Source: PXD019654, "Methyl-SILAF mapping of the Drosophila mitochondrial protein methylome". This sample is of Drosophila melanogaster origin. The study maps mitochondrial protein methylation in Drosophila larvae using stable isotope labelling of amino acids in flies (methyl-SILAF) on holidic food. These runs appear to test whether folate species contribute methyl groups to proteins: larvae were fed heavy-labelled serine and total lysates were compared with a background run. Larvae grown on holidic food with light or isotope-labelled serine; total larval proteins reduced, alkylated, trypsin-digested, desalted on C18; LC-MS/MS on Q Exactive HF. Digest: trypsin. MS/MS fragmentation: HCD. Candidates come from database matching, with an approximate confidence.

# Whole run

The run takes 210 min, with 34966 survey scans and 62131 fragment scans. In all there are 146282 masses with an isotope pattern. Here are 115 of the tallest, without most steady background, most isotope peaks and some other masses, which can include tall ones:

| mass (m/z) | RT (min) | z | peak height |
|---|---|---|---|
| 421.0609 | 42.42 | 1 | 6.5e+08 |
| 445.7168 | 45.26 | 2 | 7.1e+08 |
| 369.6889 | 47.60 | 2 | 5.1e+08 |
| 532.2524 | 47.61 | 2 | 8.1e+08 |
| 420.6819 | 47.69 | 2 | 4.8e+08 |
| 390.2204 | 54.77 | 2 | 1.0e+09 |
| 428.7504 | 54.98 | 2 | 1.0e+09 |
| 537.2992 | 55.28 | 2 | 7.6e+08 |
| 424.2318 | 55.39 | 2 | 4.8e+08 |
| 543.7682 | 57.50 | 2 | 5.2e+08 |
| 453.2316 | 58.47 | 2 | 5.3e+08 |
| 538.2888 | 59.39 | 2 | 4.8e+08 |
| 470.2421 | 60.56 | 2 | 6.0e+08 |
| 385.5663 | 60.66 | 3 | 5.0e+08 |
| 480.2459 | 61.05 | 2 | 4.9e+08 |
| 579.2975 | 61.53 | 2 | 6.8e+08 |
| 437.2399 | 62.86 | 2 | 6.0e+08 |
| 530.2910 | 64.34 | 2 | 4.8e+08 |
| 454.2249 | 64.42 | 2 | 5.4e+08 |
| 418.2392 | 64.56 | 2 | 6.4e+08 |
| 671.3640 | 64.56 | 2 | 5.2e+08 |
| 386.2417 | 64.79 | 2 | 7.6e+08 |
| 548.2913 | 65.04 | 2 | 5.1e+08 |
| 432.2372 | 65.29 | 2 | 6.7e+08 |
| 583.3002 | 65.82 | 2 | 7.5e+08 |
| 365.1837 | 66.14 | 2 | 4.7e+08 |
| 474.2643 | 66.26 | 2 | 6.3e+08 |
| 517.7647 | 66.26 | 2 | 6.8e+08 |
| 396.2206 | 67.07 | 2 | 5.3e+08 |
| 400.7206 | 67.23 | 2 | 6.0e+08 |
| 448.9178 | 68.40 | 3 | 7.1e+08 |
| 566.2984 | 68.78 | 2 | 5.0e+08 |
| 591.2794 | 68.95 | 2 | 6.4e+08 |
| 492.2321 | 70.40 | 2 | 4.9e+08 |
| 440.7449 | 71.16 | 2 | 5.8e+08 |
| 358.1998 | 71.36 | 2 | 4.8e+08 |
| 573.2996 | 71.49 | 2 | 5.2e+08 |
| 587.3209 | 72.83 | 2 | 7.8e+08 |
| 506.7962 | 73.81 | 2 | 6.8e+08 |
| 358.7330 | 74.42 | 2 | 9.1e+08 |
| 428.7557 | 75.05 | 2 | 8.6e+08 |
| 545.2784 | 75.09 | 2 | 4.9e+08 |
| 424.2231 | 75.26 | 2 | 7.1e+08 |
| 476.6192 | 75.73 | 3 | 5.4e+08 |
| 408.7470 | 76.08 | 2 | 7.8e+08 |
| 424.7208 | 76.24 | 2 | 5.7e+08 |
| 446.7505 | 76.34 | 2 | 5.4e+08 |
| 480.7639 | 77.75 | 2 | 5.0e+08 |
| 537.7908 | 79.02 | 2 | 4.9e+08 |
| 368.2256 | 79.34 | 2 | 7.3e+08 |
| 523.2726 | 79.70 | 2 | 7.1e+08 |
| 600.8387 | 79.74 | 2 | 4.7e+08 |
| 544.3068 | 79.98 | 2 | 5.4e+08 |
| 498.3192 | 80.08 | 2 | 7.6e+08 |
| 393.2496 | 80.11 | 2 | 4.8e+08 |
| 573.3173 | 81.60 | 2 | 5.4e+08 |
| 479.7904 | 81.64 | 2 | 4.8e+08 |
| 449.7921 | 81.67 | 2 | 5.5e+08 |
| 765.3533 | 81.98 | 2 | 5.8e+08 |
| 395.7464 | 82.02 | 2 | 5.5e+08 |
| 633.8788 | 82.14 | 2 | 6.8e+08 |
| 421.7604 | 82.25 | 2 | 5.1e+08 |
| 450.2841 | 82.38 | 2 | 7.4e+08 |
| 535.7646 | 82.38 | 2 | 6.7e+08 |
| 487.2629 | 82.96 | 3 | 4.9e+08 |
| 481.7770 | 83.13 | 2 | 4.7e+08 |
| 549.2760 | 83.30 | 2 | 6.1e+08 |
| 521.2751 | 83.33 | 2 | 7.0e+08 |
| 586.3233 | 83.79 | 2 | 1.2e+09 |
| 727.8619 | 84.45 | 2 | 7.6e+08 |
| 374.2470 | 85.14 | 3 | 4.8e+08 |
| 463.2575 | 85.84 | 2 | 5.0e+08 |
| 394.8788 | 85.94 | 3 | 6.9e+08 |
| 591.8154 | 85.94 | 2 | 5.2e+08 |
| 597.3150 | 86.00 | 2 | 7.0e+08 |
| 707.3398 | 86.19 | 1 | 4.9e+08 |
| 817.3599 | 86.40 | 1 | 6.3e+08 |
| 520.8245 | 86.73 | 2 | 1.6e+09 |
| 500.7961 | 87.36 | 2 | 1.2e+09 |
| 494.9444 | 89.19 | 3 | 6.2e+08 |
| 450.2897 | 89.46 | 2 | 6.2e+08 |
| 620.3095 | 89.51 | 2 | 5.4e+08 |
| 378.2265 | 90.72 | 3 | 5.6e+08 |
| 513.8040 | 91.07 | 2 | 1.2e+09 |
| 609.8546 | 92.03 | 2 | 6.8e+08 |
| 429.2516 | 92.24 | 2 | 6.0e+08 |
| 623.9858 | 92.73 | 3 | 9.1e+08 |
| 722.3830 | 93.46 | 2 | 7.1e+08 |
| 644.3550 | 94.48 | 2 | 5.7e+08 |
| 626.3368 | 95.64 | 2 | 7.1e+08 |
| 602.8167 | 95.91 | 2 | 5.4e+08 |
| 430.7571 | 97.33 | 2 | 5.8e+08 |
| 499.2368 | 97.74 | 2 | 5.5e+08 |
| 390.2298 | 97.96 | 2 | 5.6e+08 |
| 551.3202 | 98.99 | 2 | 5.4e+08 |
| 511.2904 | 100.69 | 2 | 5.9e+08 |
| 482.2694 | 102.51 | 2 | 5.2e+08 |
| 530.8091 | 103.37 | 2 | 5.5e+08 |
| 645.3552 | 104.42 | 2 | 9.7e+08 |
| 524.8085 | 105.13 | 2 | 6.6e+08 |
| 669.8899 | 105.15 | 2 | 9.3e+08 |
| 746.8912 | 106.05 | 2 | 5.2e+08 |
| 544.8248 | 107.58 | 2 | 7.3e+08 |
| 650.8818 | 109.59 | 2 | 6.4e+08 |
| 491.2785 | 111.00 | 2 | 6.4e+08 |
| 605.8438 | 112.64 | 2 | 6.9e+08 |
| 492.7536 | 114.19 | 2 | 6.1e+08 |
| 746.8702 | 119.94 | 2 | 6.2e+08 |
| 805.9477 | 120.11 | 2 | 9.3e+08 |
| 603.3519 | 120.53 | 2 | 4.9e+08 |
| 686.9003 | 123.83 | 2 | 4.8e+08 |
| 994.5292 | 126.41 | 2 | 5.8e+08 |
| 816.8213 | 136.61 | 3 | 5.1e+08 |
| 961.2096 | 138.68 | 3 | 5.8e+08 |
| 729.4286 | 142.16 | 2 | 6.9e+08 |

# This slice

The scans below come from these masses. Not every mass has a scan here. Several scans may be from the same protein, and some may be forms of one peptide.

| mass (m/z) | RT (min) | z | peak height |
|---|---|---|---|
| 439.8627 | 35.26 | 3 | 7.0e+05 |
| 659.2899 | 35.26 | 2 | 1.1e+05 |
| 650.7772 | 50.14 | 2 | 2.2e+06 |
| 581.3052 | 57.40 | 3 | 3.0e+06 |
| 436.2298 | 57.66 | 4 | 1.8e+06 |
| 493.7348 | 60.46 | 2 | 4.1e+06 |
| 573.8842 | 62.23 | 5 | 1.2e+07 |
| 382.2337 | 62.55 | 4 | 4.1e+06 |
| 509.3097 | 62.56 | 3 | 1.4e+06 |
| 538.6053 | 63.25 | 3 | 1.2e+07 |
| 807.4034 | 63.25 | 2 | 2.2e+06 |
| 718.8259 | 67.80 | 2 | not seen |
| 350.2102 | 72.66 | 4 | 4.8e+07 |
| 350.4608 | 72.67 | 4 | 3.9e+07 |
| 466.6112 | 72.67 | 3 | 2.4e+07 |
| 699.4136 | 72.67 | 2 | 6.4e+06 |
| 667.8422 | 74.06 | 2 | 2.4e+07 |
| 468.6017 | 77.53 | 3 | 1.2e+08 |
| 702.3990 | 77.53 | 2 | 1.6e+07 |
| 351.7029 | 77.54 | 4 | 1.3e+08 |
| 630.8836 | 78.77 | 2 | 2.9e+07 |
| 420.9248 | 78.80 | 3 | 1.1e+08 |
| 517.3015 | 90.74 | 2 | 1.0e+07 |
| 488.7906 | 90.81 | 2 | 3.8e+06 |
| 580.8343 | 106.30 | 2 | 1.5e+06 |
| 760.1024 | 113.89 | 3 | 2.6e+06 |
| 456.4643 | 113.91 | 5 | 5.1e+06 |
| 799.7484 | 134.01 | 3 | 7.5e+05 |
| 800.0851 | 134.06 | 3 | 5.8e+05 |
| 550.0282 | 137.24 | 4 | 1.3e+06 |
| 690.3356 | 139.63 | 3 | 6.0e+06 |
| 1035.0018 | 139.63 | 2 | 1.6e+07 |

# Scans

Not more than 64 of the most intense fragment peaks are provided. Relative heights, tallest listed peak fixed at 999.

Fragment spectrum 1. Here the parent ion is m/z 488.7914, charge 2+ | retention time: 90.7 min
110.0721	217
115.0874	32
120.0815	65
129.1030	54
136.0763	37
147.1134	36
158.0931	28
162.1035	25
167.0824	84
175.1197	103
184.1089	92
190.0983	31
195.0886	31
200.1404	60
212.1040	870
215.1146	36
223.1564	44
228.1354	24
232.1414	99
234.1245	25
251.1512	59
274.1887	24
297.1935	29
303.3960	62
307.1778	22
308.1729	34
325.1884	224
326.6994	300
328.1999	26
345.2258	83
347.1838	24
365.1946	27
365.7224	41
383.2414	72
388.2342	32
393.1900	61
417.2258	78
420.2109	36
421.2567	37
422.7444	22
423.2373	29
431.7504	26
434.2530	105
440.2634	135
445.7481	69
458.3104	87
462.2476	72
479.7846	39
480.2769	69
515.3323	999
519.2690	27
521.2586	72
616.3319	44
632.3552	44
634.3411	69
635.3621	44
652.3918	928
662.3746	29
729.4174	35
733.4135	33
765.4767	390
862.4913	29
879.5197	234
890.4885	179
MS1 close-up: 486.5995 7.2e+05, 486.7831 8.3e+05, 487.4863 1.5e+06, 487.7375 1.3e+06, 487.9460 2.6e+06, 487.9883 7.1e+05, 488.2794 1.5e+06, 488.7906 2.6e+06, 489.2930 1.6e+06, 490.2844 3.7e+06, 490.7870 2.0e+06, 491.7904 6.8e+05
Call: PNLHGLIGR
Estimated probability: 0.99
Labelled peaks: {"515.3323": "y5", "652.3918": "y6", "212.1040": "b2", "765.4767": "y7", "326.6994": "y6^2+", "879.5197": "y8", "325.1884": "b3", "110.0721": "immonium H", "440.2634": "y8^2+", "434.2530": "a4", "175.1197": "y1", "232.1414": "y2", "184.1089": "a2", "458.3104": "y4", "345.2258": "y3", "462.2476": "b4", "383.2414": "y7^2+", "480.2769": "parent-NH3^2+", "200.1404": "internal NL-CO", "251.1512": "internal LH", "223.1564": "internal LH-CO", "632.3552": "b6", "635.3621": "y6-NH3", "479.7846": "parent-H2O^2+", "421.2567": "internal LHGL", "215.1146": "y2-NH3", "308.1729": "internal LHG", "195.0886": "internal HG", "297.1935": "a3", "862.4913": "y8-NH3", "158.0931": "y1-NH3", "365.1946": "internal NLH", "519.2690": "b5", "328.1999": "y3-NH3", "431.7504": "y8-NH3^2+", "228.1354": "internal NL", "307.1778": "b3-H2O"}

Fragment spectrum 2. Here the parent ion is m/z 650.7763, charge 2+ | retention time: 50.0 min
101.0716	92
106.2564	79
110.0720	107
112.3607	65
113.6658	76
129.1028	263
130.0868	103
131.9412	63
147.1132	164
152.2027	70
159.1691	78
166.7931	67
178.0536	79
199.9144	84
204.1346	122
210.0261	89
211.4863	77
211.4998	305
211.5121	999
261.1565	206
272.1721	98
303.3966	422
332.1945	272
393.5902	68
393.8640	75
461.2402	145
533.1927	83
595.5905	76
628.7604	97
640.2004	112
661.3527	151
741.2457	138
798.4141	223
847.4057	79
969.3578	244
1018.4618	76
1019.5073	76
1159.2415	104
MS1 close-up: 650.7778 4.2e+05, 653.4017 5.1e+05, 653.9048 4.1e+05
Call: C(cam)AQ(-nh3)C(cam)HTVEAGGK
Estimated probability: 0.75
Labelled peaks: {"332.1945": "y4", "129.1028": "y1-H2O", "969.3578": "b8", "798.4141": "y8", "261.1565": "y3", "147.1132": "y1", "661.3527": "y7", "461.2402": "y5", "741.2457": "b6", "204.1346": "y2", "640.2004": "b5", "110.0720": "immonium H", "130.0868": "y1-NH3"}

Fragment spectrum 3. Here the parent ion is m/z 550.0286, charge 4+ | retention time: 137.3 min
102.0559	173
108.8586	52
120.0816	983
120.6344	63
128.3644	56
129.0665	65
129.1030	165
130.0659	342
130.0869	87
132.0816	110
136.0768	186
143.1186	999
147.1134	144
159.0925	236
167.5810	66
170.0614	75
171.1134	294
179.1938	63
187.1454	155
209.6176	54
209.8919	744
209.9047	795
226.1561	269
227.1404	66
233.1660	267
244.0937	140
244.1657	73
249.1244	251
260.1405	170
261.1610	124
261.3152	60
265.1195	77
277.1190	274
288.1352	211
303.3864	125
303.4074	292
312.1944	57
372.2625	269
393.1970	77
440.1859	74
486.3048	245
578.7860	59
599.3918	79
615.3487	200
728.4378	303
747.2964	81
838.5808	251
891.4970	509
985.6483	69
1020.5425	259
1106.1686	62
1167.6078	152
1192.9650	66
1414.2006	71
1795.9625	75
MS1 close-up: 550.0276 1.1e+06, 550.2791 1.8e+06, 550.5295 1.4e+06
Call: GITWNEDTLFEYLENPKK
Estimated probability: 0.95
Labelled peaks: {"143.1186": "a2", "120.0816": "immonium F", "891.4970": "y7", "728.4378": "y6", "171.1134": "b2", "277.1190": "internal FE", "226.1561": "internal PK", "372.2625": "y3", "233.1660": "internal LF-CO", "1020.5425": "y8", "249.1244": "internal FE-CO", "486.3048": "y4", "159.0925": "immonium W", "288.1352": "internal TW", "615.3487": "y5", "136.0768": "immonium Y", "102.0559": "immonium E", "260.1405": "internal TW-CO", "129.1030": "y1-H2O", "1167.6078": "y9", "147.1134": "y1", "244.0937": "internal NE", "261.1610": "internal LF", "130.0869": "y1-NH3", "440.1859": "internal FEY", "244.1657": "a3"}

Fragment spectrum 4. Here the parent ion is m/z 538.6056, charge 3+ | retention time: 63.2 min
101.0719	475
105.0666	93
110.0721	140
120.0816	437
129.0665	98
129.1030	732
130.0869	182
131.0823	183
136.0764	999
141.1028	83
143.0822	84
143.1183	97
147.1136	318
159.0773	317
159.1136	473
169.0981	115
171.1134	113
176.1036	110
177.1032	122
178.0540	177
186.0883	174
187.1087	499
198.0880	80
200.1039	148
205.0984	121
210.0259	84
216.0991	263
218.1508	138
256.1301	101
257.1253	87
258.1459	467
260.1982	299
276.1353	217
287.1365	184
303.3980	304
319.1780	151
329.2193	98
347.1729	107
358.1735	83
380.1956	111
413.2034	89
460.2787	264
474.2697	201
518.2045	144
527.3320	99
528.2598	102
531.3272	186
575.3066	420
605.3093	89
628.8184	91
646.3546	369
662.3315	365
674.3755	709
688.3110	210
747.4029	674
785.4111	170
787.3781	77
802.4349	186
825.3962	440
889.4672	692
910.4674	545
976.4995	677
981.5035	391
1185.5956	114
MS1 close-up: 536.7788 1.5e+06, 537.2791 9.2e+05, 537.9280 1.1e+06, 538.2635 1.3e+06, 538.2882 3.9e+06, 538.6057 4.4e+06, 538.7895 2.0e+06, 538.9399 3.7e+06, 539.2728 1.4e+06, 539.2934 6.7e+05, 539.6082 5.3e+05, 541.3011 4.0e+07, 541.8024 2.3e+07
Call: TGQAAGFAYTDANKAK
Estimated probability: 0.99
Labelled peaks: {"136.0764": "immonium Y", "129.1030": "y1-H2O", "747.4029": "y7", "910.4674": "y8", "101.0719": "immonium Q", "120.0816": "immonium F", "981.5035": "y9", "646.3546": "y6", "147.1136": "y1", "159.0773": "b2", "276.1353": "internal AGF", "531.3272": "y5", "287.1365": "b3", "131.0823": "a2", "130.0869": "y1-NH3", "200.1039": "internal AAG", "218.1508": "y2", "1185.5956": "y11", "347.1729": "internal AAGF", "329.2193": "y3-NH3", "628.8184": "y12^2+", "257.1253": "internal GQA", "358.1735": "b4"}
Likely also present: VSSQVDAEIK, 2+, precursor 538.29. Ions: b2 187.1087, y2 260.1982, y4 460.2787, y5 575.3066, y6 674.3755, y7 802.4349, y8 889.4672, y9 976.4995

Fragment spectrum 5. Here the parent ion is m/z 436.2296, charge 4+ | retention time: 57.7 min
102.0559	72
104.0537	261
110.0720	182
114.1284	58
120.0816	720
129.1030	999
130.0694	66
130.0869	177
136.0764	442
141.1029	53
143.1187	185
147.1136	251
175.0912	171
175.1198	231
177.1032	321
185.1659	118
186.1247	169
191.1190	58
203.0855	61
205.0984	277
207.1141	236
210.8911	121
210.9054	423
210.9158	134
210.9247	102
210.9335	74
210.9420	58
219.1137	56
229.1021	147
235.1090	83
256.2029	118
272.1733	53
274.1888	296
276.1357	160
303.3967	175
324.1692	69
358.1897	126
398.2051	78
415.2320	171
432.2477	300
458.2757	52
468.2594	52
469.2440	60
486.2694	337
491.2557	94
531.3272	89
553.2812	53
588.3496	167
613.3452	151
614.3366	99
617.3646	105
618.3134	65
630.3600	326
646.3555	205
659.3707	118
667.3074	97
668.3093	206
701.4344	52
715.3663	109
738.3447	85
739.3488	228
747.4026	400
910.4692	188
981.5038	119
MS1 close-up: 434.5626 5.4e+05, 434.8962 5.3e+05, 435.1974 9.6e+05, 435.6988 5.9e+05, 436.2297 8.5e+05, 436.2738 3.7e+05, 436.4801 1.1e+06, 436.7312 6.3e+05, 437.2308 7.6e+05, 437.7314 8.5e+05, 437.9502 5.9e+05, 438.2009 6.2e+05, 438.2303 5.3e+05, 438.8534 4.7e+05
Against scan 4, this peptide measures about 128.09 Da heavier. Shared peaks include that scan's y1, y5, y6, y7, y8 and y9. Shifted by that mass: scan 4's b3 to 415.2320 (b4 here), b4 to 486.2694 (b5 here).
Call: KTGQAAGFAYTDANKAK
Estimated probability: 0.99
Labelled peaks: {"129.1030": "y1-H2O", "120.0816": "immonium F", "136.0764": "immonium Y", "747.4026": "y7", "486.2694": "b5", "147.1136": "y1", "646.3555": "y6", "910.4692": "y8", "130.0869": "y1-NH3", "415.2320": "b4", "276.1357": "internal AGF", "981.5038": "y9", "491.2557": "y9^2+", "531.3272": "y5", "398.2051": "b4-NH3", "469.2440": "b5-NH3", "458.2757": "a5", "468.2594": "b5-H2O"}

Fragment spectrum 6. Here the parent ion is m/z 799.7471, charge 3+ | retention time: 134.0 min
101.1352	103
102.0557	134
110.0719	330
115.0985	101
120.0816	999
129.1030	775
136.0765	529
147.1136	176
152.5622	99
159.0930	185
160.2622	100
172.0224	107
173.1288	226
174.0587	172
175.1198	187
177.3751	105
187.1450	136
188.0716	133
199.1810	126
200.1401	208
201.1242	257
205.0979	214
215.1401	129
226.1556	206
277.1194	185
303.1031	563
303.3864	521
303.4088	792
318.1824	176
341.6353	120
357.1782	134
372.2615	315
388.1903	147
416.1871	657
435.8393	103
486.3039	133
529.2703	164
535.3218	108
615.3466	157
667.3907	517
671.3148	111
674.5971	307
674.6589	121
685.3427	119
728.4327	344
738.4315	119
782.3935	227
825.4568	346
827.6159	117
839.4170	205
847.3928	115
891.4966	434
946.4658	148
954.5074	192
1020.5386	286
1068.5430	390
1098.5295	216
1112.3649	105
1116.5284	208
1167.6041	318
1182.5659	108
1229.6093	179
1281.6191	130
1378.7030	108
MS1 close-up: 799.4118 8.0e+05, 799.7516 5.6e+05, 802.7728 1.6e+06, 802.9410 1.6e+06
Call: AKGITWNEDTLFEYLENPKK with an M+1 precursor
Estimated probability: 0.99
Labelled peaks: {"120.0816": "immonium F", "129.1030": "y1-H2O", "136.0765": "immonium Y", "891.4966": "y7", "728.4327": "y6", "1167.6041": "y9", "372.2615": "y3", "1020.5386": "y8", "1098.5295": "b10-H2O", "1116.5284": "b10", "200.1401": "b2", "159.0930": "immonium W", "1229.6093": "b11", "147.1136": "y1", "615.3466": "y5", "102.0557": "immonium E", "357.1782": "internal LEN", "486.3039": "y4"}

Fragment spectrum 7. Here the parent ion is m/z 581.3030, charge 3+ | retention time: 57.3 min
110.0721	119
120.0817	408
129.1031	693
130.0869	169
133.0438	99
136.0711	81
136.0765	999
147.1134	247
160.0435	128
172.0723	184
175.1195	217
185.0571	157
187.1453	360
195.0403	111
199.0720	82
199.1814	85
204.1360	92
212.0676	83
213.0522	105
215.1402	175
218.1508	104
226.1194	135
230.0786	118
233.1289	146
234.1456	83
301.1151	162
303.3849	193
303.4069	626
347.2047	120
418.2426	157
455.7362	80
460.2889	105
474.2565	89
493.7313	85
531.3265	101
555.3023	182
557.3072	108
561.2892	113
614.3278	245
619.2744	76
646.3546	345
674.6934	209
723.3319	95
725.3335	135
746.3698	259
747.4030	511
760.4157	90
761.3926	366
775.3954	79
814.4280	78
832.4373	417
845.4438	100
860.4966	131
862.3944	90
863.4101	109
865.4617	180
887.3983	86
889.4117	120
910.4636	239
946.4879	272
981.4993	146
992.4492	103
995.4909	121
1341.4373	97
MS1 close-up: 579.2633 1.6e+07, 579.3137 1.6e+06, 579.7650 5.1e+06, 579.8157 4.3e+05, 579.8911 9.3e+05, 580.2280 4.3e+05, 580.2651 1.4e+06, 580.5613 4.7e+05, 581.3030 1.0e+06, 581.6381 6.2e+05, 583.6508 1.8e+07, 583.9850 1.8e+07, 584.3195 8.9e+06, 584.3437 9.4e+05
Same neutral mass as scan 5, in a different charge state and at about the same time. The peaks in common include that scan's y1, y5, y6, y7, y8 and y9.
Call: KTGQAAGFAYTDANKAK
Estimated probability: 0.99
Labelled peaks: {"136.0765": "immonium Y", "129.1031": "y1-H2O", "747.4030": "y7", "832.4373": "b9", "120.0817": "immonium F", "761.3926": "b8", "646.3546": "y6", "147.1134": "y1", "614.3278": "b7", "910.4636": "y8", "130.0869": "y1-NH3", "301.1151": "internal DAN", "981.4993": "y9", "995.4909": "b10", "557.3072": "b6", "460.2889": "y4", "218.1508": "y2", "531.3265": "y5", "455.7362": "y8^2+", "814.4280": "b9-H2O"}
Likely also present: TITVGQSPTEK, 2+, precursor 580.81. Ions: b2 215.1402, y4 474.2565, y5 561.2892, y7 746.3698, y8 845.4438, y9 946.4879

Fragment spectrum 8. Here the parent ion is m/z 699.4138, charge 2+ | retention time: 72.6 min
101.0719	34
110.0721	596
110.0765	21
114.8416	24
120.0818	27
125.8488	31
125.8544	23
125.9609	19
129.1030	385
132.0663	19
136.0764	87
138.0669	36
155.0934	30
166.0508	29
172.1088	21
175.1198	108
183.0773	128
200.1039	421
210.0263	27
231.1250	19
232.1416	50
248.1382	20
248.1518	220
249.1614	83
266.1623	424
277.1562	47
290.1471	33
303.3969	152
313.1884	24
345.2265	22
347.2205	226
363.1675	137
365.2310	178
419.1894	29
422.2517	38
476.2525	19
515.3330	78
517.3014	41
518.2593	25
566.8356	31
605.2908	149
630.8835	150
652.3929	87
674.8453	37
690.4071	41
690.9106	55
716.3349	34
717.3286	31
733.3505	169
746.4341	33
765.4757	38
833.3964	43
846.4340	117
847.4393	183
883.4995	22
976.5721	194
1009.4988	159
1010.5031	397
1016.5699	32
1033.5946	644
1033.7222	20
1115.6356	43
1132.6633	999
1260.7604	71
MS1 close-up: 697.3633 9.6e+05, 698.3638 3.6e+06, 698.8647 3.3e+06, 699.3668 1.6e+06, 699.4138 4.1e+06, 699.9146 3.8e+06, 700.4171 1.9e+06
Relative to scan 1, the neutral mass is about 421.24 Da heavier. The peaks in common include scan 1's y1, y2, y3, y5, y6 and y7. Shifted by that mass: that scan's b3 to 746.4341 (b7 here), b4 to 883.4995 (b8 here).
Call: HKVGPNLHGLIGR
Estimated probability: 0.99
Labelled peaks: {"1132.6633": "y11", "1033.5946": "y10", "110.0721": "immonium H", "266.1623": "b2", "347.2205": "b3-H2O", "248.1518": "b2-H2O", "976.5721": "y9", "365.2310": "b3", "630.8835": "y12^2+", "175.1198": "y1", "652.3929": "y6", "515.3330": "y5", "1260.7604": "y12", "690.9106": "parent-H2O^2+ iso1", "232.1416": "y2", "1115.6356": "y11-NH3", "690.4071": "parent-H2O^2+", "517.3014": "y10^2+", "765.4757": "y7", "422.2517": "b4", "746.4341": "b7", "1016.5699": "y10-NH3", "566.8356": "y11^2+", "345.2265": "y3", "883.4995": "b8"}

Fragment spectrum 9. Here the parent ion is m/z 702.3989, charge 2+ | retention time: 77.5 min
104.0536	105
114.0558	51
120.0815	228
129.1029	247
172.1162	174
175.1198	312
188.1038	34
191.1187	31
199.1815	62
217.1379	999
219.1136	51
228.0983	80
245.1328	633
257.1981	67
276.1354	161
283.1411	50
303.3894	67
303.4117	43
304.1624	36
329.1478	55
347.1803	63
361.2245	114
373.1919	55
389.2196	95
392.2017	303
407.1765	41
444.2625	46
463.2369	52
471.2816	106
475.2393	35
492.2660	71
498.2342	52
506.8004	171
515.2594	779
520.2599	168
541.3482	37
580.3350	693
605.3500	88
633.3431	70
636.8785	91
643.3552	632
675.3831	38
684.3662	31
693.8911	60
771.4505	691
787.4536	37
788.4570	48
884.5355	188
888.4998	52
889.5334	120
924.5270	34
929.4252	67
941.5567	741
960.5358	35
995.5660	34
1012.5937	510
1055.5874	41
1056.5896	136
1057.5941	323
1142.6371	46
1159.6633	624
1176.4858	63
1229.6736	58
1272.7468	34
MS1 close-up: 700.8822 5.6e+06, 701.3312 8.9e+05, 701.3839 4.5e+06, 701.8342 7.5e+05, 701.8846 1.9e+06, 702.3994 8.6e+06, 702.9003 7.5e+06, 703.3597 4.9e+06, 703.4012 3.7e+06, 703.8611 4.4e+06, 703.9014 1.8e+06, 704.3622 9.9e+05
Call: MIFAGLKKPNER
Estimated probability: 0.99
Labelled peaks: {"217.1379": "a2", "515.2594": "y4", "941.5567": "y8", "580.3350": "y10^2+", "771.4505": "y6", "245.1328": "b2", "643.3552": "y5", "1159.6633": "y10", "1012.5937": "y9", "175.1198": "y1", "392.2017": "b3", "120.0815": "immonium F", "884.5355": "y7", "506.8004": "y9^2+", "520.2599": "b5", "276.1354": "internal FAG", "889.5334": "b8", "471.2816": "y8^2+", "104.0536": "immonium M", "389.2196": "internal IFAG", "636.8785": "y11^2+", "605.3500": "a6", "492.2660": "a5", "633.3431": "b6", "257.1981": "internal KK", "693.8911": "parent-NH3^2+", "1229.6736": "b11", "463.2369": "b4", "498.2342": "y4-NH3", "219.1136": "internal FA", "1142.6371": "y10-NH3", "304.1624": "y2", "924.5270": "y8-NH3", "1272.7468": "y11", "995.5660": "y9-NH3", "191.1187": "internal FA-CO"}

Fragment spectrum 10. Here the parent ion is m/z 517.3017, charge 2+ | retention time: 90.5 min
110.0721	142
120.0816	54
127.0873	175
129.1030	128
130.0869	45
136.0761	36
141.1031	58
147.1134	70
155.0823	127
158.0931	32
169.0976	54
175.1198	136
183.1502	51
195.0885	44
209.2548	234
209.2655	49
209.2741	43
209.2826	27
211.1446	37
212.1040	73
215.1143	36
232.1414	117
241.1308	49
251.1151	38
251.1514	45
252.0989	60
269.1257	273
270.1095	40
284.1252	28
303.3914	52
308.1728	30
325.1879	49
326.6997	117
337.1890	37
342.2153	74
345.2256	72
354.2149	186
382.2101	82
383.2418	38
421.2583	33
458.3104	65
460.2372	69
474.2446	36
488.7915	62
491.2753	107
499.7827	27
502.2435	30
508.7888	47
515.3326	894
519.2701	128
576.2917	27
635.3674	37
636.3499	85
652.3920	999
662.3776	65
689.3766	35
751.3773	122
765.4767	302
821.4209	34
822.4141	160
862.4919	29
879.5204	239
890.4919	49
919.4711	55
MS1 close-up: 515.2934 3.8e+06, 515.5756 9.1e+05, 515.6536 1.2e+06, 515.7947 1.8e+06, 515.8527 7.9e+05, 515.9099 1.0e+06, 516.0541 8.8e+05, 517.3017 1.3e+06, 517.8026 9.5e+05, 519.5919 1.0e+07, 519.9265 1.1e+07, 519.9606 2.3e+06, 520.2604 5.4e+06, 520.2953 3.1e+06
Against scan 1, this peptide measures about 57.02 Da heavier. Recurring here: scan 1's y3, y4, y5, y6, y6^2+, y7, y7^2+ and y8. Moved by the same mass: that scan's b2 to 269.1257 (b3 here), b3 to 382.2101 (b4 here), b4 to 519.2701 (b5 here), b5 to 576.2917 (b6 here), b6 to 689.3766 (b7 here).
Call: GPNLHGLIGR
Estimated probability: 0.99
Labelled peaks: {"652.3920": "y6", "515.3326": "y5", "765.4767": "y7", "269.1257": "b3", "879.5204": "y8", "354.2149": "a4", "127.0873": "a2", "110.0721": "immonium H", "175.1198": "y1", "519.2701": "b5", "155.0823": "b2", "232.1414": "y2", "326.6997": "y6^2+", "491.2753": "a5", "382.2101": "b4", "212.1040": "internal PN", "345.2256": "y3", "458.3104": "y4", "488.7915": "y9^2+", "252.0989": "b3-NH3", "241.1308": "a3", "325.1879": "internal PNL", "508.7888": "parent-NH3^2+", "251.1514": "internal LH", "195.0885": "internal HG", "383.2418": "y7^2+", "251.1151": "b3-H2O", "635.3674": "y6-NH3", "215.1143": "y2-NH3", "689.3766": "b7", "421.2583": "internal LHGL", "158.0931": "y1-NH3", "308.1728": "internal LHG", "502.2435": "b5-NH3", "862.4919": "y8-NH3", "576.2917": "b6"}

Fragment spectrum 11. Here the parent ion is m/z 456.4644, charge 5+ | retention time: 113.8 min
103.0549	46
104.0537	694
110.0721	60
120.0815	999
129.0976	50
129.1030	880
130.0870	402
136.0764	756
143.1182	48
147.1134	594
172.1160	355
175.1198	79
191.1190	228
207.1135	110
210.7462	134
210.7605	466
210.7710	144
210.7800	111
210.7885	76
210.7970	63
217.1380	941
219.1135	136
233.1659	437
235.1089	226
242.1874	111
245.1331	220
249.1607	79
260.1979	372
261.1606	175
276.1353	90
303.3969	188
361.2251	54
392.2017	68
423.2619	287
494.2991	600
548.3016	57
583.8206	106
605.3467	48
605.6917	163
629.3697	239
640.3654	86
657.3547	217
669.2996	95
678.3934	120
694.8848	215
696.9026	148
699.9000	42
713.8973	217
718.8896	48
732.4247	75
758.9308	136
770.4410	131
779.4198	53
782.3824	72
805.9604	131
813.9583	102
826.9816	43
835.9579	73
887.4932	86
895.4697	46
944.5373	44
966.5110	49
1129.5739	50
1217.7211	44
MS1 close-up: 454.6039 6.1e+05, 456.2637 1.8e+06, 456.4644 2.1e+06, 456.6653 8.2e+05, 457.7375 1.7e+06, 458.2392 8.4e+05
Call: MIFAGLKKPNERGDLIAYLK with an M+1 precursor
Estimated probability: 0.99
Labelled peaks: {"120.0815": "immonium F", "217.1380": "a2", "129.1030": "y1-H2O", "136.0764": "immonium Y", "104.0537": "immonium M", "494.2991": "y4", "147.1134": "y1", "233.1659": "internal IF-CO", "130.0870": "y1-NH3", "260.1979": "y2", "423.2619": "y3", "629.3697": "y17^3+", "191.1190": "internal FA-CO", "235.1089": "internal AY", "245.1331": "b2", "694.8848": "y12^2+", "261.1606": "internal IF", "605.6917": "y16^3+", "758.9308": "y13^2+", "219.1135": "internal FA", "678.3934": "y18^3+", "242.1874": "y2-H2O", "207.1135": "internal AY-CO", "669.2996": "internal PNERGD", "276.1353": "internal FAG", "835.9579": "b15^2+", "392.2017": "b3", "779.4198": "b14^2+"}

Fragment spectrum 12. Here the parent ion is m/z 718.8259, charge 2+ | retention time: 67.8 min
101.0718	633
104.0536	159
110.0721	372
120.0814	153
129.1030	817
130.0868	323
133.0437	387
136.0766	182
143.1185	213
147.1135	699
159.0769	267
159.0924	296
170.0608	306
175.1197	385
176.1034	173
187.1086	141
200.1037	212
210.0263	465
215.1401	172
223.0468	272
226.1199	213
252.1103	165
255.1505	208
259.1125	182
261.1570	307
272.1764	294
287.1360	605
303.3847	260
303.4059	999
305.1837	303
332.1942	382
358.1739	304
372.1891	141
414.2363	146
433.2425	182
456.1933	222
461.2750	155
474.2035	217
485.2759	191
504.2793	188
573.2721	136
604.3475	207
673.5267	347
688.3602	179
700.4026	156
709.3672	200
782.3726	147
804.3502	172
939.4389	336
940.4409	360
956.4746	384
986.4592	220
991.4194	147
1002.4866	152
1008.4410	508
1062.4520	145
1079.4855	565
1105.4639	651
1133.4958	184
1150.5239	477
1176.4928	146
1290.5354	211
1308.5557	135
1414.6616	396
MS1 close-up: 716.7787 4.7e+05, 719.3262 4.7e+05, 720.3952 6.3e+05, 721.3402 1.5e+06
Compared with scan 4, this peptide measures about 177.16 Da lighter. The peaks in common include scan 4's b2, b3, b4 and y1. Shifted by that mass: that scan's y9 to 804.3502 (y7 here), y11 to 1008.4410 (y9 here).
Call: TGQAAGFAYTDANK plus a sodium ion in place of a proton (+21.982 Da), site not determined
Estimated probability: 0.90
Labelled peaks: {"129.1030": "y1-H2O", "147.1135": "y1", "1105.4639": "b11", "101.0718": "immonium Q", "287.1360": "b3", "1079.4855": "y10", "1008.4410": "y9", "1150.5239": "y11", "332.1942": "y3", "130.0868": "y1-NH3", "261.1570": "y2", "358.1739": "b4", "159.0769": "b2", "200.1037": "internal AAG", "1290.5354": "b13", "1133.4958": "y11-NH3", "136.0766": "immonium Y", "804.3502": "y7", "120.0814": "immonium F", "991.4194": "y9-NH3", "1176.4928": "b12", "1062.4520": "y10-NH3"}

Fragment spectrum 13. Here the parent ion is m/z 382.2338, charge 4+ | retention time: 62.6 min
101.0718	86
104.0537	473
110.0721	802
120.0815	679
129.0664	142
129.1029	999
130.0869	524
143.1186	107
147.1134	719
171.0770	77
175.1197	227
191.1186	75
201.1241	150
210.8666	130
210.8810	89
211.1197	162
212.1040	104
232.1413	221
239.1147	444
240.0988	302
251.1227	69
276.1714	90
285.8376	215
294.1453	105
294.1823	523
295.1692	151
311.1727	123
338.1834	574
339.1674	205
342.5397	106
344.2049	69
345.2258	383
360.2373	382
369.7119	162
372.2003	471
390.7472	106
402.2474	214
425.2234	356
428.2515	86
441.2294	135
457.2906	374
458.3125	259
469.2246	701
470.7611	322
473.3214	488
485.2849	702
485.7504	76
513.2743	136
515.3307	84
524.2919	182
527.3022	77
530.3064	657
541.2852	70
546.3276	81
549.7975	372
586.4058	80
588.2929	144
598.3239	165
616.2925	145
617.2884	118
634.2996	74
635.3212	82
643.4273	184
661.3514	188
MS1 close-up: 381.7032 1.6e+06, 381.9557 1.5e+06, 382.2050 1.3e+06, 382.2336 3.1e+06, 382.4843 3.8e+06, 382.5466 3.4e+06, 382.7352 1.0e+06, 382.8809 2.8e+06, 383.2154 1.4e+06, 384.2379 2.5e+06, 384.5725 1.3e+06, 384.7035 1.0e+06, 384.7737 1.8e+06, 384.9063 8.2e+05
Against scan 8, the neutral mass is about 128.09 Da heavier. Moved by the same mass: that scan's y2 to 360.2373 (y3 here), y3 to 473.3214 (y4 here), y5 to 643.4273 (y6 here).
Call: HKVGPNLHGLIGRK
Estimated probability: 0.90
Labelled peaks: {"129.1029": "y1-H2O", "110.0721": "immonium H", "147.1134": "y1", "130.0869": "y1-NH3", "473.3214": "y4", "360.2373": "y3", "470.7611": "b9^2+", "643.4273": "y6", "295.1692": "b8^3+", "390.7472": "y7^2+", "586.4058": "y5", "527.3022": "b10^2+"}

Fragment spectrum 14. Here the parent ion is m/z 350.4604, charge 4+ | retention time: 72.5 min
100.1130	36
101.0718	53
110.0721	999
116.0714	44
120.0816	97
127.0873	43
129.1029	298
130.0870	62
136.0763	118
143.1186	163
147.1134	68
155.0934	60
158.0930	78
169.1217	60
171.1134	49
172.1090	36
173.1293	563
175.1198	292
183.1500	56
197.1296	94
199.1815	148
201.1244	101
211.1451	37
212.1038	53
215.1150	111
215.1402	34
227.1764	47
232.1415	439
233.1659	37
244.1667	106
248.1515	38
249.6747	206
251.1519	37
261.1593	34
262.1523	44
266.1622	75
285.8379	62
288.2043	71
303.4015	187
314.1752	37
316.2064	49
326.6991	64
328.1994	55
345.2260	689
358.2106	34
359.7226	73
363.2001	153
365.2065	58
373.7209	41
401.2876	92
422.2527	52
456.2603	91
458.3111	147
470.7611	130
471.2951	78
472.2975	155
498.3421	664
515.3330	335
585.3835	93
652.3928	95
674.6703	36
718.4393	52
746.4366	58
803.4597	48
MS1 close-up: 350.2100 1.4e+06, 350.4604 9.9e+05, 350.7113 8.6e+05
Call: HKVGPNLHGLIGR with an M+1 precursor
Estimated probability: 0.99
Labelled peaks: {"110.0721": "immonium H", "345.2260": "y3", "232.1415": "y2", "515.3330": "y5", "175.1198": "y1", "143.1186": "internal GL-CO", "199.1815": "internal LI-CO", "458.3111": "y4", "470.7611": "b9^2+", "215.1150": "y2-NH3", "652.3928": "y6", "158.0930": "y1-NH3", "266.1622": "b2", "326.6991": "y6^2+", "365.2065": "b7-NH3^2+", "746.4366": "b7", "328.1994": "y3-NH3", "212.1038": "internal PN", "422.2527": "b4", "718.4393": "a7", "171.1134": "internal GL", "227.1764": "internal LI", "373.7209": "b7^2+", "248.1515": "b2-H2O", "314.1752": "b9^3+", "251.1519": "b5-H2O^2+"}

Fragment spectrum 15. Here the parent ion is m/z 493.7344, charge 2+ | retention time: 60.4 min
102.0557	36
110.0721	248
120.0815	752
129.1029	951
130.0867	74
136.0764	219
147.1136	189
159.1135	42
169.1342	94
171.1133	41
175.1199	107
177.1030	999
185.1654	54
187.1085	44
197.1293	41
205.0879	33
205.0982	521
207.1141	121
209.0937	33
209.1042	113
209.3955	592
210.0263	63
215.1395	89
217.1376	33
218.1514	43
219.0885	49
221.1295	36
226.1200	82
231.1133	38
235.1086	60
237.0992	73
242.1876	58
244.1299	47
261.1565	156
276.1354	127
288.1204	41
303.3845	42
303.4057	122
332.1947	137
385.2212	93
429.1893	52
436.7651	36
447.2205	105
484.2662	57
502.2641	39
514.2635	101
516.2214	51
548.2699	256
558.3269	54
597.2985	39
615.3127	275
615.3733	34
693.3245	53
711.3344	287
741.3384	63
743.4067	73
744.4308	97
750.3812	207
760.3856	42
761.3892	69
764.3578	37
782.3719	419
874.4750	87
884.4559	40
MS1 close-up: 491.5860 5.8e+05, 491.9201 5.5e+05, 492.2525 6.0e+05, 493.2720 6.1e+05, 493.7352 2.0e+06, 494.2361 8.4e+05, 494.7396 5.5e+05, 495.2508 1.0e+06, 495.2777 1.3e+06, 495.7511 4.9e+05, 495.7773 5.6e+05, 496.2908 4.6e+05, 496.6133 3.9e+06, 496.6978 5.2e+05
Against scan 12, this peptide measures about 450.18 Da lighter. Recurring here: that scan's y1, y2 and y3.
Call: GFAYTDANK
Estimated probability: 0.99
Labelled peaks: {"177.1030": "a2", "129.1029": "y1-H2O", "120.0815": "immonium F", "205.0982": "b2", "782.3719": "y7", "711.3344": "y6", "548.2699": "y5", "136.0764": "immonium Y", "147.1136": "y1", "261.1565": "y2", "332.1947": "y3", "276.1354": "b3", "207.1141": "internal AY-CO", "447.2205": "y4", "130.0867": "y1-NH3", "235.1086": "internal AY", "693.3245": "y6-H2O", "244.1299": "y2-NH3", "288.1204": "internal TDA", "764.3578": "y7-H2O"}

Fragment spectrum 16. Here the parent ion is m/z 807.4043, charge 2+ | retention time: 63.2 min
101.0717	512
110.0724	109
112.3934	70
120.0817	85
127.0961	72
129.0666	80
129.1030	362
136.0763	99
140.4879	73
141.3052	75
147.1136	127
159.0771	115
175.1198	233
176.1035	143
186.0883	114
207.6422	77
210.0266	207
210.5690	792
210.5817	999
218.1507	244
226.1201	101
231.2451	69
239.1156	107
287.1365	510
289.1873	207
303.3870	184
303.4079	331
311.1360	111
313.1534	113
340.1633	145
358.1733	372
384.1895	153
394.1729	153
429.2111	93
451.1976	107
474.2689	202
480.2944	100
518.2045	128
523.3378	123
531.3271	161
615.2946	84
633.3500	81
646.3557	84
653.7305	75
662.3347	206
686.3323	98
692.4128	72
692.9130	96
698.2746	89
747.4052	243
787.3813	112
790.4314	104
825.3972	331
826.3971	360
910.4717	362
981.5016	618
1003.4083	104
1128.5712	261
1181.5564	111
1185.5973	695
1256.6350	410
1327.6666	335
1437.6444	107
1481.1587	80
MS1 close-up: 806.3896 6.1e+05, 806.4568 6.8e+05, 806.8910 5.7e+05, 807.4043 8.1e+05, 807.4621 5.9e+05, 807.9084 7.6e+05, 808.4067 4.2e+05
The same neutral mass as scan 4, at another charge and at about the same time. Recurring here: that scan's y1, y2, y5, y6, y7, y8, y9 and y11.
Call: TGQAAGFAYTDANKAK
Estimated probability: 0.99
Labelled peaks: {"1185.5973": "y11", "981.5016": "y9", "101.0717": "immonium Q", "287.1365": "b3", "1256.6350": "y12", "358.1733": "b4", "910.4717": "y8", "129.1030": "y1-H2O", "1327.6666": "y13", "1128.5712": "y10", "218.1507": "y2", "747.4052": "y7", "531.3271": "y5", "340.1633": "b4-H2O", "147.1136": "y1", "159.0771": "b2", "136.0763": "immonium Y", "686.3323": "b8-H2O", "429.2111": "b5", "120.0817": "immonium F", "615.2946": "b7-H2O", "646.3557": "y6"}

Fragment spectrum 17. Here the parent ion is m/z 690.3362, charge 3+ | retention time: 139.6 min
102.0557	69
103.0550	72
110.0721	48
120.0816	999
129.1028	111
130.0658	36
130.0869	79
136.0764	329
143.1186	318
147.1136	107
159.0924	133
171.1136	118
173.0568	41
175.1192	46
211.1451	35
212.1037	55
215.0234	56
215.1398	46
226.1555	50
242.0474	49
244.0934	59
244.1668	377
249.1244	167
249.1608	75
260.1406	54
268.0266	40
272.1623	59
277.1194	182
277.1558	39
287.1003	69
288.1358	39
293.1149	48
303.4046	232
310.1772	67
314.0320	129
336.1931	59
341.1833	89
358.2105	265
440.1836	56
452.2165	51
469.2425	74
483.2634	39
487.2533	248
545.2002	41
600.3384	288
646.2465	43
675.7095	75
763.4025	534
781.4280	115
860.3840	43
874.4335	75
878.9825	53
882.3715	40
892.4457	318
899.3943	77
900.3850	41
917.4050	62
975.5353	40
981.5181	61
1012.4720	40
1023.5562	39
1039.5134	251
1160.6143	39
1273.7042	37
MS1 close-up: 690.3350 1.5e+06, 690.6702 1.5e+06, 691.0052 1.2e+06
Relative to scan 3, the neutral mass is about 128.10 Da lighter. Recurring here: that scan's b2 and y1. Moved by the same mass: scan 3's y3 to 244.1668 (y2 here), y4 to 358.2105 (y3 here), y5 to 487.2533 (y4 here), y6 to 600.3384 (y5 here), y7 to 763.4025 (y6 here).
Call: GITWNEDTLFEYLENPK
Estimated probability: 0.99
Labelled peaks: {"120.0816": "immonium F", "763.4025": "y6", "244.1668": "y2", "136.0764": "immonium Y", "143.1186": "a2", "892.4457": "y7", "600.3384": "y5", "358.2105": "y3", "1039.5134": "y8", "487.2533": "y4", "277.1194": "internal FE", "249.1244": "internal FE-CO", "159.0924": "immonium W", "171.1136": "b2", "129.1028": "y1-H2O", "147.1136": "y1", "341.1833": "y3-NH3", "130.0869": "y1-NH3", "899.3943": "b8-H2O", "249.1608": "internal YL-CO", "874.4335": "y7-H2O", "469.2425": "y4-H2O", "102.0557": "immonium E", "917.4050": "b8", "272.1623": "b3", "244.0934": "internal NE", "440.1836": "internal FEY", "212.1037": "internal NP", "260.1406": "internal TW-CO", "226.1555": "y2-H2O", "293.1149": "internal EY", "215.1398": "internal IT", "900.3850": "b8-NH3", "545.2002": "internal WNED", "1012.4720": "b9-H2O", "288.1358": "internal TW", "277.1558": "internal YL"}

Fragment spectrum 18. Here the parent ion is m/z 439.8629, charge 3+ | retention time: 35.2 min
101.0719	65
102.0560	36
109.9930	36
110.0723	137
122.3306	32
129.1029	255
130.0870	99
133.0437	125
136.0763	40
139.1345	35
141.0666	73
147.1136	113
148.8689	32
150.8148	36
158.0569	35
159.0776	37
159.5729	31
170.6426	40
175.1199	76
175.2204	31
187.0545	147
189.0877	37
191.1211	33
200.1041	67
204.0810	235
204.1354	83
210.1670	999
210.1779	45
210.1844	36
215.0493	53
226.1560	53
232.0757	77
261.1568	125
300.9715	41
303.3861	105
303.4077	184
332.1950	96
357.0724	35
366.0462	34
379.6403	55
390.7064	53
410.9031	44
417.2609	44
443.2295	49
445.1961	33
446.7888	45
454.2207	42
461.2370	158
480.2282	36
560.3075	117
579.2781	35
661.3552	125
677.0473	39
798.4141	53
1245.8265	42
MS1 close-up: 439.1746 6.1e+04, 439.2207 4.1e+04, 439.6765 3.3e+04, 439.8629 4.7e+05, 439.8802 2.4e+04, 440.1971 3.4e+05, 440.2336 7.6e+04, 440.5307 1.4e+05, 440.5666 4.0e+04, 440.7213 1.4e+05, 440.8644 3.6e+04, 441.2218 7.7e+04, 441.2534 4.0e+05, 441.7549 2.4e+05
Call: C(cam)AQC(cam)HTVEAGGK
Estimated probability: 0.99
Labelled peaks: {"129.1029": "y1-H2O", "204.0810": "a2", "461.2370": "y5", "110.0723": "immonium H", "133.0437": "a1", "261.1568": "y3", "661.3552": "y7", "560.3075": "y6", "147.1136": "y1", "130.0870": "y1-NH3", "332.1950": "y4", "204.1354": "y2", "232.0757": "b2", "101.0719": "immonium Q", "379.6403": "b6^2+", "798.4141": "y8", "390.7064": "y8-H2O^2+", "443.2295": "y5-H2O", "102.0560": "immonium E", "579.2781": "y11^2+"}

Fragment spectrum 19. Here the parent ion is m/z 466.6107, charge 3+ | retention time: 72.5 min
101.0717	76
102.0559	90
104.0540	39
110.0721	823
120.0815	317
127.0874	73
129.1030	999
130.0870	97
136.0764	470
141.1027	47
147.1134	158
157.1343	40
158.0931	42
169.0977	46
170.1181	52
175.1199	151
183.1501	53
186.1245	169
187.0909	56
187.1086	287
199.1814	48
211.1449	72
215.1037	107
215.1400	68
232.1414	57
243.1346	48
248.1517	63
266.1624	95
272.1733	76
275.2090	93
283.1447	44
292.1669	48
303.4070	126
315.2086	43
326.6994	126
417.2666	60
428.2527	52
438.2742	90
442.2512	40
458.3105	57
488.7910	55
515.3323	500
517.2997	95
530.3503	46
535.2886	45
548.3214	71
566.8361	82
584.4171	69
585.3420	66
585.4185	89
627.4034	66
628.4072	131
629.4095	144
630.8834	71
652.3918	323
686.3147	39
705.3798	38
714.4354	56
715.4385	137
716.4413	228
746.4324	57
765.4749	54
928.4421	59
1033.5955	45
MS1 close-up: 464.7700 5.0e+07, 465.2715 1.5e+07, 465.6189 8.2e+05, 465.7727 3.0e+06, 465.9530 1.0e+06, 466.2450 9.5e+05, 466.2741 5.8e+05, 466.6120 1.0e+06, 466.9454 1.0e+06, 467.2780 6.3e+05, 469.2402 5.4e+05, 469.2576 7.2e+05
The same neutral mass as scan 8, in a different charge state and at about the same time. The peaks in common include that scan's y2, y5, y6, y7, y10, y10^2+, y11^2+ and y12^2+.
Call: HKVGPNLHGLIGR
Estimated probability: 0.99
Labelled peaks: {"110.0721": "immonium H", "515.3323": "y5", "652.3918": "y6", "175.1199": "y1", "326.6994": "y6^2+", "517.2997": "y10^2+", "266.1624": "b2", "566.8361": "y11^2+", "630.8834": "y12^2+", "248.1517": "b2-H2O", "232.1414": "y2", "458.3105": "y4", "746.4324": "b7", "488.7910": "y9^2+", "765.4749": "y7", "1033.5955": "y10", "158.0931": "y1-NH3", "442.2512": "b8^2+"}

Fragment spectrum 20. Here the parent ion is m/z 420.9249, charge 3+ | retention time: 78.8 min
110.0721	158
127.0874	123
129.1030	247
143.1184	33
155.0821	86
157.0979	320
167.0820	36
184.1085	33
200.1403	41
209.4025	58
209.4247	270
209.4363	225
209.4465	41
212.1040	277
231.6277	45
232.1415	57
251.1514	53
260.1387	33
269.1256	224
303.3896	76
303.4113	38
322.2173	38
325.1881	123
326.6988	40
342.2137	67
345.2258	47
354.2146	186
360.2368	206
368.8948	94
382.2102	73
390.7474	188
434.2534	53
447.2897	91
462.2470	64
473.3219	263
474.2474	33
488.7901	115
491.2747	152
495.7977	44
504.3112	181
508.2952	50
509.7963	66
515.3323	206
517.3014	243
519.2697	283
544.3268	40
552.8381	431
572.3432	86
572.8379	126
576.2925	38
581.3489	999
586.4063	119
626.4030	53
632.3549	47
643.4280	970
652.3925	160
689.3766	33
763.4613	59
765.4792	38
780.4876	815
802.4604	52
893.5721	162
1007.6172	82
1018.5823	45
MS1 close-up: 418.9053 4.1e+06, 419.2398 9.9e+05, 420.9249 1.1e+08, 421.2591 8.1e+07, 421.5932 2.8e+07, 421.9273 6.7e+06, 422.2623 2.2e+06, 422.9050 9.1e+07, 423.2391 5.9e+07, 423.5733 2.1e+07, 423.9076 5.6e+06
Compared with scan 13, this peptide measures about 265.15 Da lighter. The peaks in common include scan 13's y3, y4, y5, y6 and y7^2+.
Call: VGPNLHGLIGRK
Estimated probability: 0.99
Labelled peaks: {"581.3489": "y11^2+", "643.4280": "y6", "780.4876": "y7", "552.8381": "y10^2+", "157.0979": "b2", "519.2697": "internal PNLHG", "212.1040": "internal PN", "473.3219": "y4", "129.1030": "a2", "269.1256": "internal GPN", "360.2368": "y3", "390.7474": "y7^2+", "504.3112": "y9^2+", "893.5721": "y8", "110.0721": "immonium H", "572.8379": "y11-NH3^2+", "325.1881": "internal PNL", "127.0874": "internal GP-CO", "586.4063": "y5", "368.8948": "y10^3+", "447.2897": "y8^2+", "155.0821": "internal GP", "1007.6172": "y9", "382.2102": "internal GPNL", "462.2470": "internal PNLH", "763.4613": "y7-NH3", "251.1514": "internal LH", "626.4030": "y6-NH3", "632.3549": "internal PNLHGL", "495.7977": "y9-NH3^2+", "544.3268": "y10-NH3^2+", "322.2173": "y6^2+", "184.1085": "internal PN-CO"}

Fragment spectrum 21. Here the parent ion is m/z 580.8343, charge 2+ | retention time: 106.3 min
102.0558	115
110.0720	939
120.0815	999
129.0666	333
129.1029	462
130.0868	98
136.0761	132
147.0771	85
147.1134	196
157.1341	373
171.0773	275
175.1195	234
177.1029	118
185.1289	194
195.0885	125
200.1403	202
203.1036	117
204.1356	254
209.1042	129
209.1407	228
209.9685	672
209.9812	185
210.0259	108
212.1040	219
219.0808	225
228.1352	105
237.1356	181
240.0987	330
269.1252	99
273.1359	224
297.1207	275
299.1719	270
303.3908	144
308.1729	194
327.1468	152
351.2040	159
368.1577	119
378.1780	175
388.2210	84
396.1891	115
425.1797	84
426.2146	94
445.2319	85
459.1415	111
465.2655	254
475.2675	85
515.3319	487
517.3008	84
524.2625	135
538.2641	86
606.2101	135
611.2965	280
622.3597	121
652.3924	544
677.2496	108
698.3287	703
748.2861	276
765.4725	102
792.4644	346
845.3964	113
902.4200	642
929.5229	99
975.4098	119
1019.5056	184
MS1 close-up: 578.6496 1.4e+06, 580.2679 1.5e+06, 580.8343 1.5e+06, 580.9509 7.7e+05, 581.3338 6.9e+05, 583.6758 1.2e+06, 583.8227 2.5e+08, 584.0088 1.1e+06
Compared with scan 10, this peptide measures about 127.07 Da heavier. The peaks in common include scan 10's y1, y5, y6 and y7. Shifted by that mass: that scan's b3 to 396.1891 (b4 here).
Call: (fo)-VGPNLHGLIGR
Estimated probability: 0.80
Labelled peaks: {"110.0720": "immonium H", "652.3924": "y6", "515.3319": "y5", "465.2655": "b9^2+", "175.1195": "y1", "308.1729": "internal LHG", "378.1780": "b4-H2O", "396.1891": "b4", "765.4725": "y7", "269.1252": "internal GPN", "929.5229": "b9", "517.3008": "y10^2+"}

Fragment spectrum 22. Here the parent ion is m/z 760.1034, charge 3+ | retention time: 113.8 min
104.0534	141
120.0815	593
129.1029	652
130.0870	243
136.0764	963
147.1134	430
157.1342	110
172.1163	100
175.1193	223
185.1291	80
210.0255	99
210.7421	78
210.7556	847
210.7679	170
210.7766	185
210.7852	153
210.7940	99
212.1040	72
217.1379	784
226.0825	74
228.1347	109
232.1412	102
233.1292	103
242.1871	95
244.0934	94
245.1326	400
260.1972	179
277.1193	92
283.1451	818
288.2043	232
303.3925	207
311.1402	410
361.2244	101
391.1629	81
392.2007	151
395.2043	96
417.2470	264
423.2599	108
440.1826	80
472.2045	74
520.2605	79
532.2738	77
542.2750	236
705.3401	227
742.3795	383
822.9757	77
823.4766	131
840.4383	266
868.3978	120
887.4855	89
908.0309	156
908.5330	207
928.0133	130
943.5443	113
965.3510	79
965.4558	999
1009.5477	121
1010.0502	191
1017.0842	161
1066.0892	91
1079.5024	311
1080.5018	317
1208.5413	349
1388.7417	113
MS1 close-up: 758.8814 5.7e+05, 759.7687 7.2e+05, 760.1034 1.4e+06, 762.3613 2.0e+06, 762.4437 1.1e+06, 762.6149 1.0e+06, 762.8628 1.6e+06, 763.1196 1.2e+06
Call: MIFAGLKKPNERGDLIAYLK with an M+1 precursor
Estimated probability: 0.90
Labelled peaks: {"136.0764": "immonium Y", "217.1379": "a2", "129.1029": "y1-H2O", "120.0815": "immonium F", "147.1134": "y1", "245.1326": "b2", "130.0870": "y1-NH3", "908.5330": "y16^2+ iso1", "1010.0502": "b18^2+ iso1", "260.1972": "y2", "1017.0842": "y18^2+", "908.0309": "y16^2+", "392.2007": "b3", "104.0534": "immonium M", "823.4766": "y14^2+ iso1", "928.0133": "b17^2+", "1009.5477": "b18^2+", "1388.7417": "y12", "943.5443": "y17^2+", "423.2599": "y3", "242.1871": "y2-H2O", "1066.0892": "b19^2+", "520.2605": "b5", "822.9757": "y14^2+"}

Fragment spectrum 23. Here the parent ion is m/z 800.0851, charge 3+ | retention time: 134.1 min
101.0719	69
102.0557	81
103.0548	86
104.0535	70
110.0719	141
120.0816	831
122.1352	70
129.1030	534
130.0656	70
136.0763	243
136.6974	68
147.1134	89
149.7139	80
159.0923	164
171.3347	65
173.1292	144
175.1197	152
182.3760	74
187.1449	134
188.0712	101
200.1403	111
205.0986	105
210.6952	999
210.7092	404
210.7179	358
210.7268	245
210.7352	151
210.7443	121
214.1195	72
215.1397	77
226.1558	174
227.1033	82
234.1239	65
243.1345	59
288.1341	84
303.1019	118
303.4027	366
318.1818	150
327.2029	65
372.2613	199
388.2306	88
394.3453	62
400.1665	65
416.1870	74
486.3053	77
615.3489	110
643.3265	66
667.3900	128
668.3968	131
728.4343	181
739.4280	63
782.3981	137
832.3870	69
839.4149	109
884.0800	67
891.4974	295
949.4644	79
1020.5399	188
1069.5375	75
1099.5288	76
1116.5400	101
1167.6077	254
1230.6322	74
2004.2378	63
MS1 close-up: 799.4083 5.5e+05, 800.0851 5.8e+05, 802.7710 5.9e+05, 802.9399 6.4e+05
Call: AKGITWNEDTLFEYLENPKK with an M+2 precursor
Estimated probability: 0.99
Labelled peaks: {"120.0816": "immonium F", "129.1030": "y1-H2O", "891.4974": "y7", "1167.6077": "y9", "136.0763": "immonium Y", "372.2613": "y3", "1020.5399": "y8", "728.4343": "y6", "159.0923": "immonium W", "200.1403": "b2", "615.3489": "y5", "1116.5400": "b10", "147.1134": "y1", "102.0557": "immonium E", "486.3053": "y4"}

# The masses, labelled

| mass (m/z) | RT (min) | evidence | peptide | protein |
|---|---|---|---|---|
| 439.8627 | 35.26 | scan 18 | C(cam)AQC(cam)HTVEAGGK | Cyt-c-p |
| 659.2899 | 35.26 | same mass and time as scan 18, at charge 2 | C(cam)AQC(cam)HTVEAGGK | Cyt-c-p |
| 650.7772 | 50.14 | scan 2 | C(cam)AQ(-nh3)C(cam)HTVEAGGK (uncertain) | Cyt-c-p, if the peptide is right |
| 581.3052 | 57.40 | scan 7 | KTGQAAGFAYTDANKAK | Cyt-c-p |
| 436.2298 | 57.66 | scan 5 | KTGQAAGFAYTDANKAK | Cyt-c-p |
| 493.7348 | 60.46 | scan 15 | GFAYTDANK | Cyt-c-p |
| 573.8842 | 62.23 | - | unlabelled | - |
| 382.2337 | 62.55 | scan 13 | HKVGPNLHGLIGRK | Cyt-c-p |
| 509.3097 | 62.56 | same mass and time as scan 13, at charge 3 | HKVGPNLHGLIGRK | Cyt-c-p |
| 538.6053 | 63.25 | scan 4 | TGQAAGFAYTDANKAK | Cyt-c-p |
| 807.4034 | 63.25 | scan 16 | TGQAAGFAYTDANKAK | Cyt-c-p |
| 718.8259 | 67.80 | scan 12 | TGQAAGFAYTDANK with a sodium ion in place of a proton (+21.982 Da); the site is not settled | Cyt-c-p |
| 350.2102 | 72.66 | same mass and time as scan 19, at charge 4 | HKVGPNLHGLIGR | Cyt-c-p |
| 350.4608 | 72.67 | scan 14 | HKVGPNLHGLIGR with an M+1 precursor | Cyt-c-p |
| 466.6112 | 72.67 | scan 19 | HKVGPNLHGLIGR | Cyt-c-p |
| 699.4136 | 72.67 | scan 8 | HKVGPNLHGLIGR | Cyt-c-p |
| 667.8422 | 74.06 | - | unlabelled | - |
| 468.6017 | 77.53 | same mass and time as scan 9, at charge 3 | MIFAGLKKPNER | Cyt-c-p |
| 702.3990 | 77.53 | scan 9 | MIFAGLKKPNER | Cyt-c-p |
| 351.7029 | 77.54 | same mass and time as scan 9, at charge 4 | MIFAGLKKPNER | Cyt-c-p |
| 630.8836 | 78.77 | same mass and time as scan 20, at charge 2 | VGPNLHGLIGRK | Cyt-c-p |
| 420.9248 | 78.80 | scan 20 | VGPNLHGLIGRK | Cyt-c-p |
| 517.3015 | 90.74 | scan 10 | GPNLHGLIGR | Cyt-c-p |
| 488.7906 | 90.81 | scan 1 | PNLHGLIGR | Cyt-c-p |
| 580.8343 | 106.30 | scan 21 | (fo)-VGPNLHGLIGR (uncertain) | Cyt-c-p, if the peptide is right |
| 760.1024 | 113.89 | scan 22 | MIFAGLKKPNERGDLIAYLK with an M+1 precursor | Cyt-c-p |
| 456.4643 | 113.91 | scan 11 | MIFAGLKKPNERGDLIAYLK with an M+1 precursor | Cyt-c-p |
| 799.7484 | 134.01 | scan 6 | AKGITWNEDTLFEYLENPKK with an M+1 precursor | Cyt-c-p |
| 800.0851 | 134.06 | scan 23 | AKGITWNEDTLFEYLENPKK with an M+2 precursor | Cyt-c-p |
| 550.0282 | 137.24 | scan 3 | GITWNEDTLFEYLENPKK | Cyt-c-p |
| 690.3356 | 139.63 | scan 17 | GITWNEDTLFEYLENPK | Cyt-c-p |
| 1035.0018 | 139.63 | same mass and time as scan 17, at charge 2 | GITWNEDTLFEYLENPK | Cyt-c-p |

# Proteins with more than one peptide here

- Scans 1, 3, 4, 5, 6, 7, 8, 9, 10, 11, 12, 13, 14, 15, 16, 17, 18, 19, 20, 22 and 23: 15 peptides of Cytochrome c-2 (Cyt-c-p, P84029). These scans cover residues 19-78 and 85-104 of its 108 residues. Scans 2 and 21 may belong here too.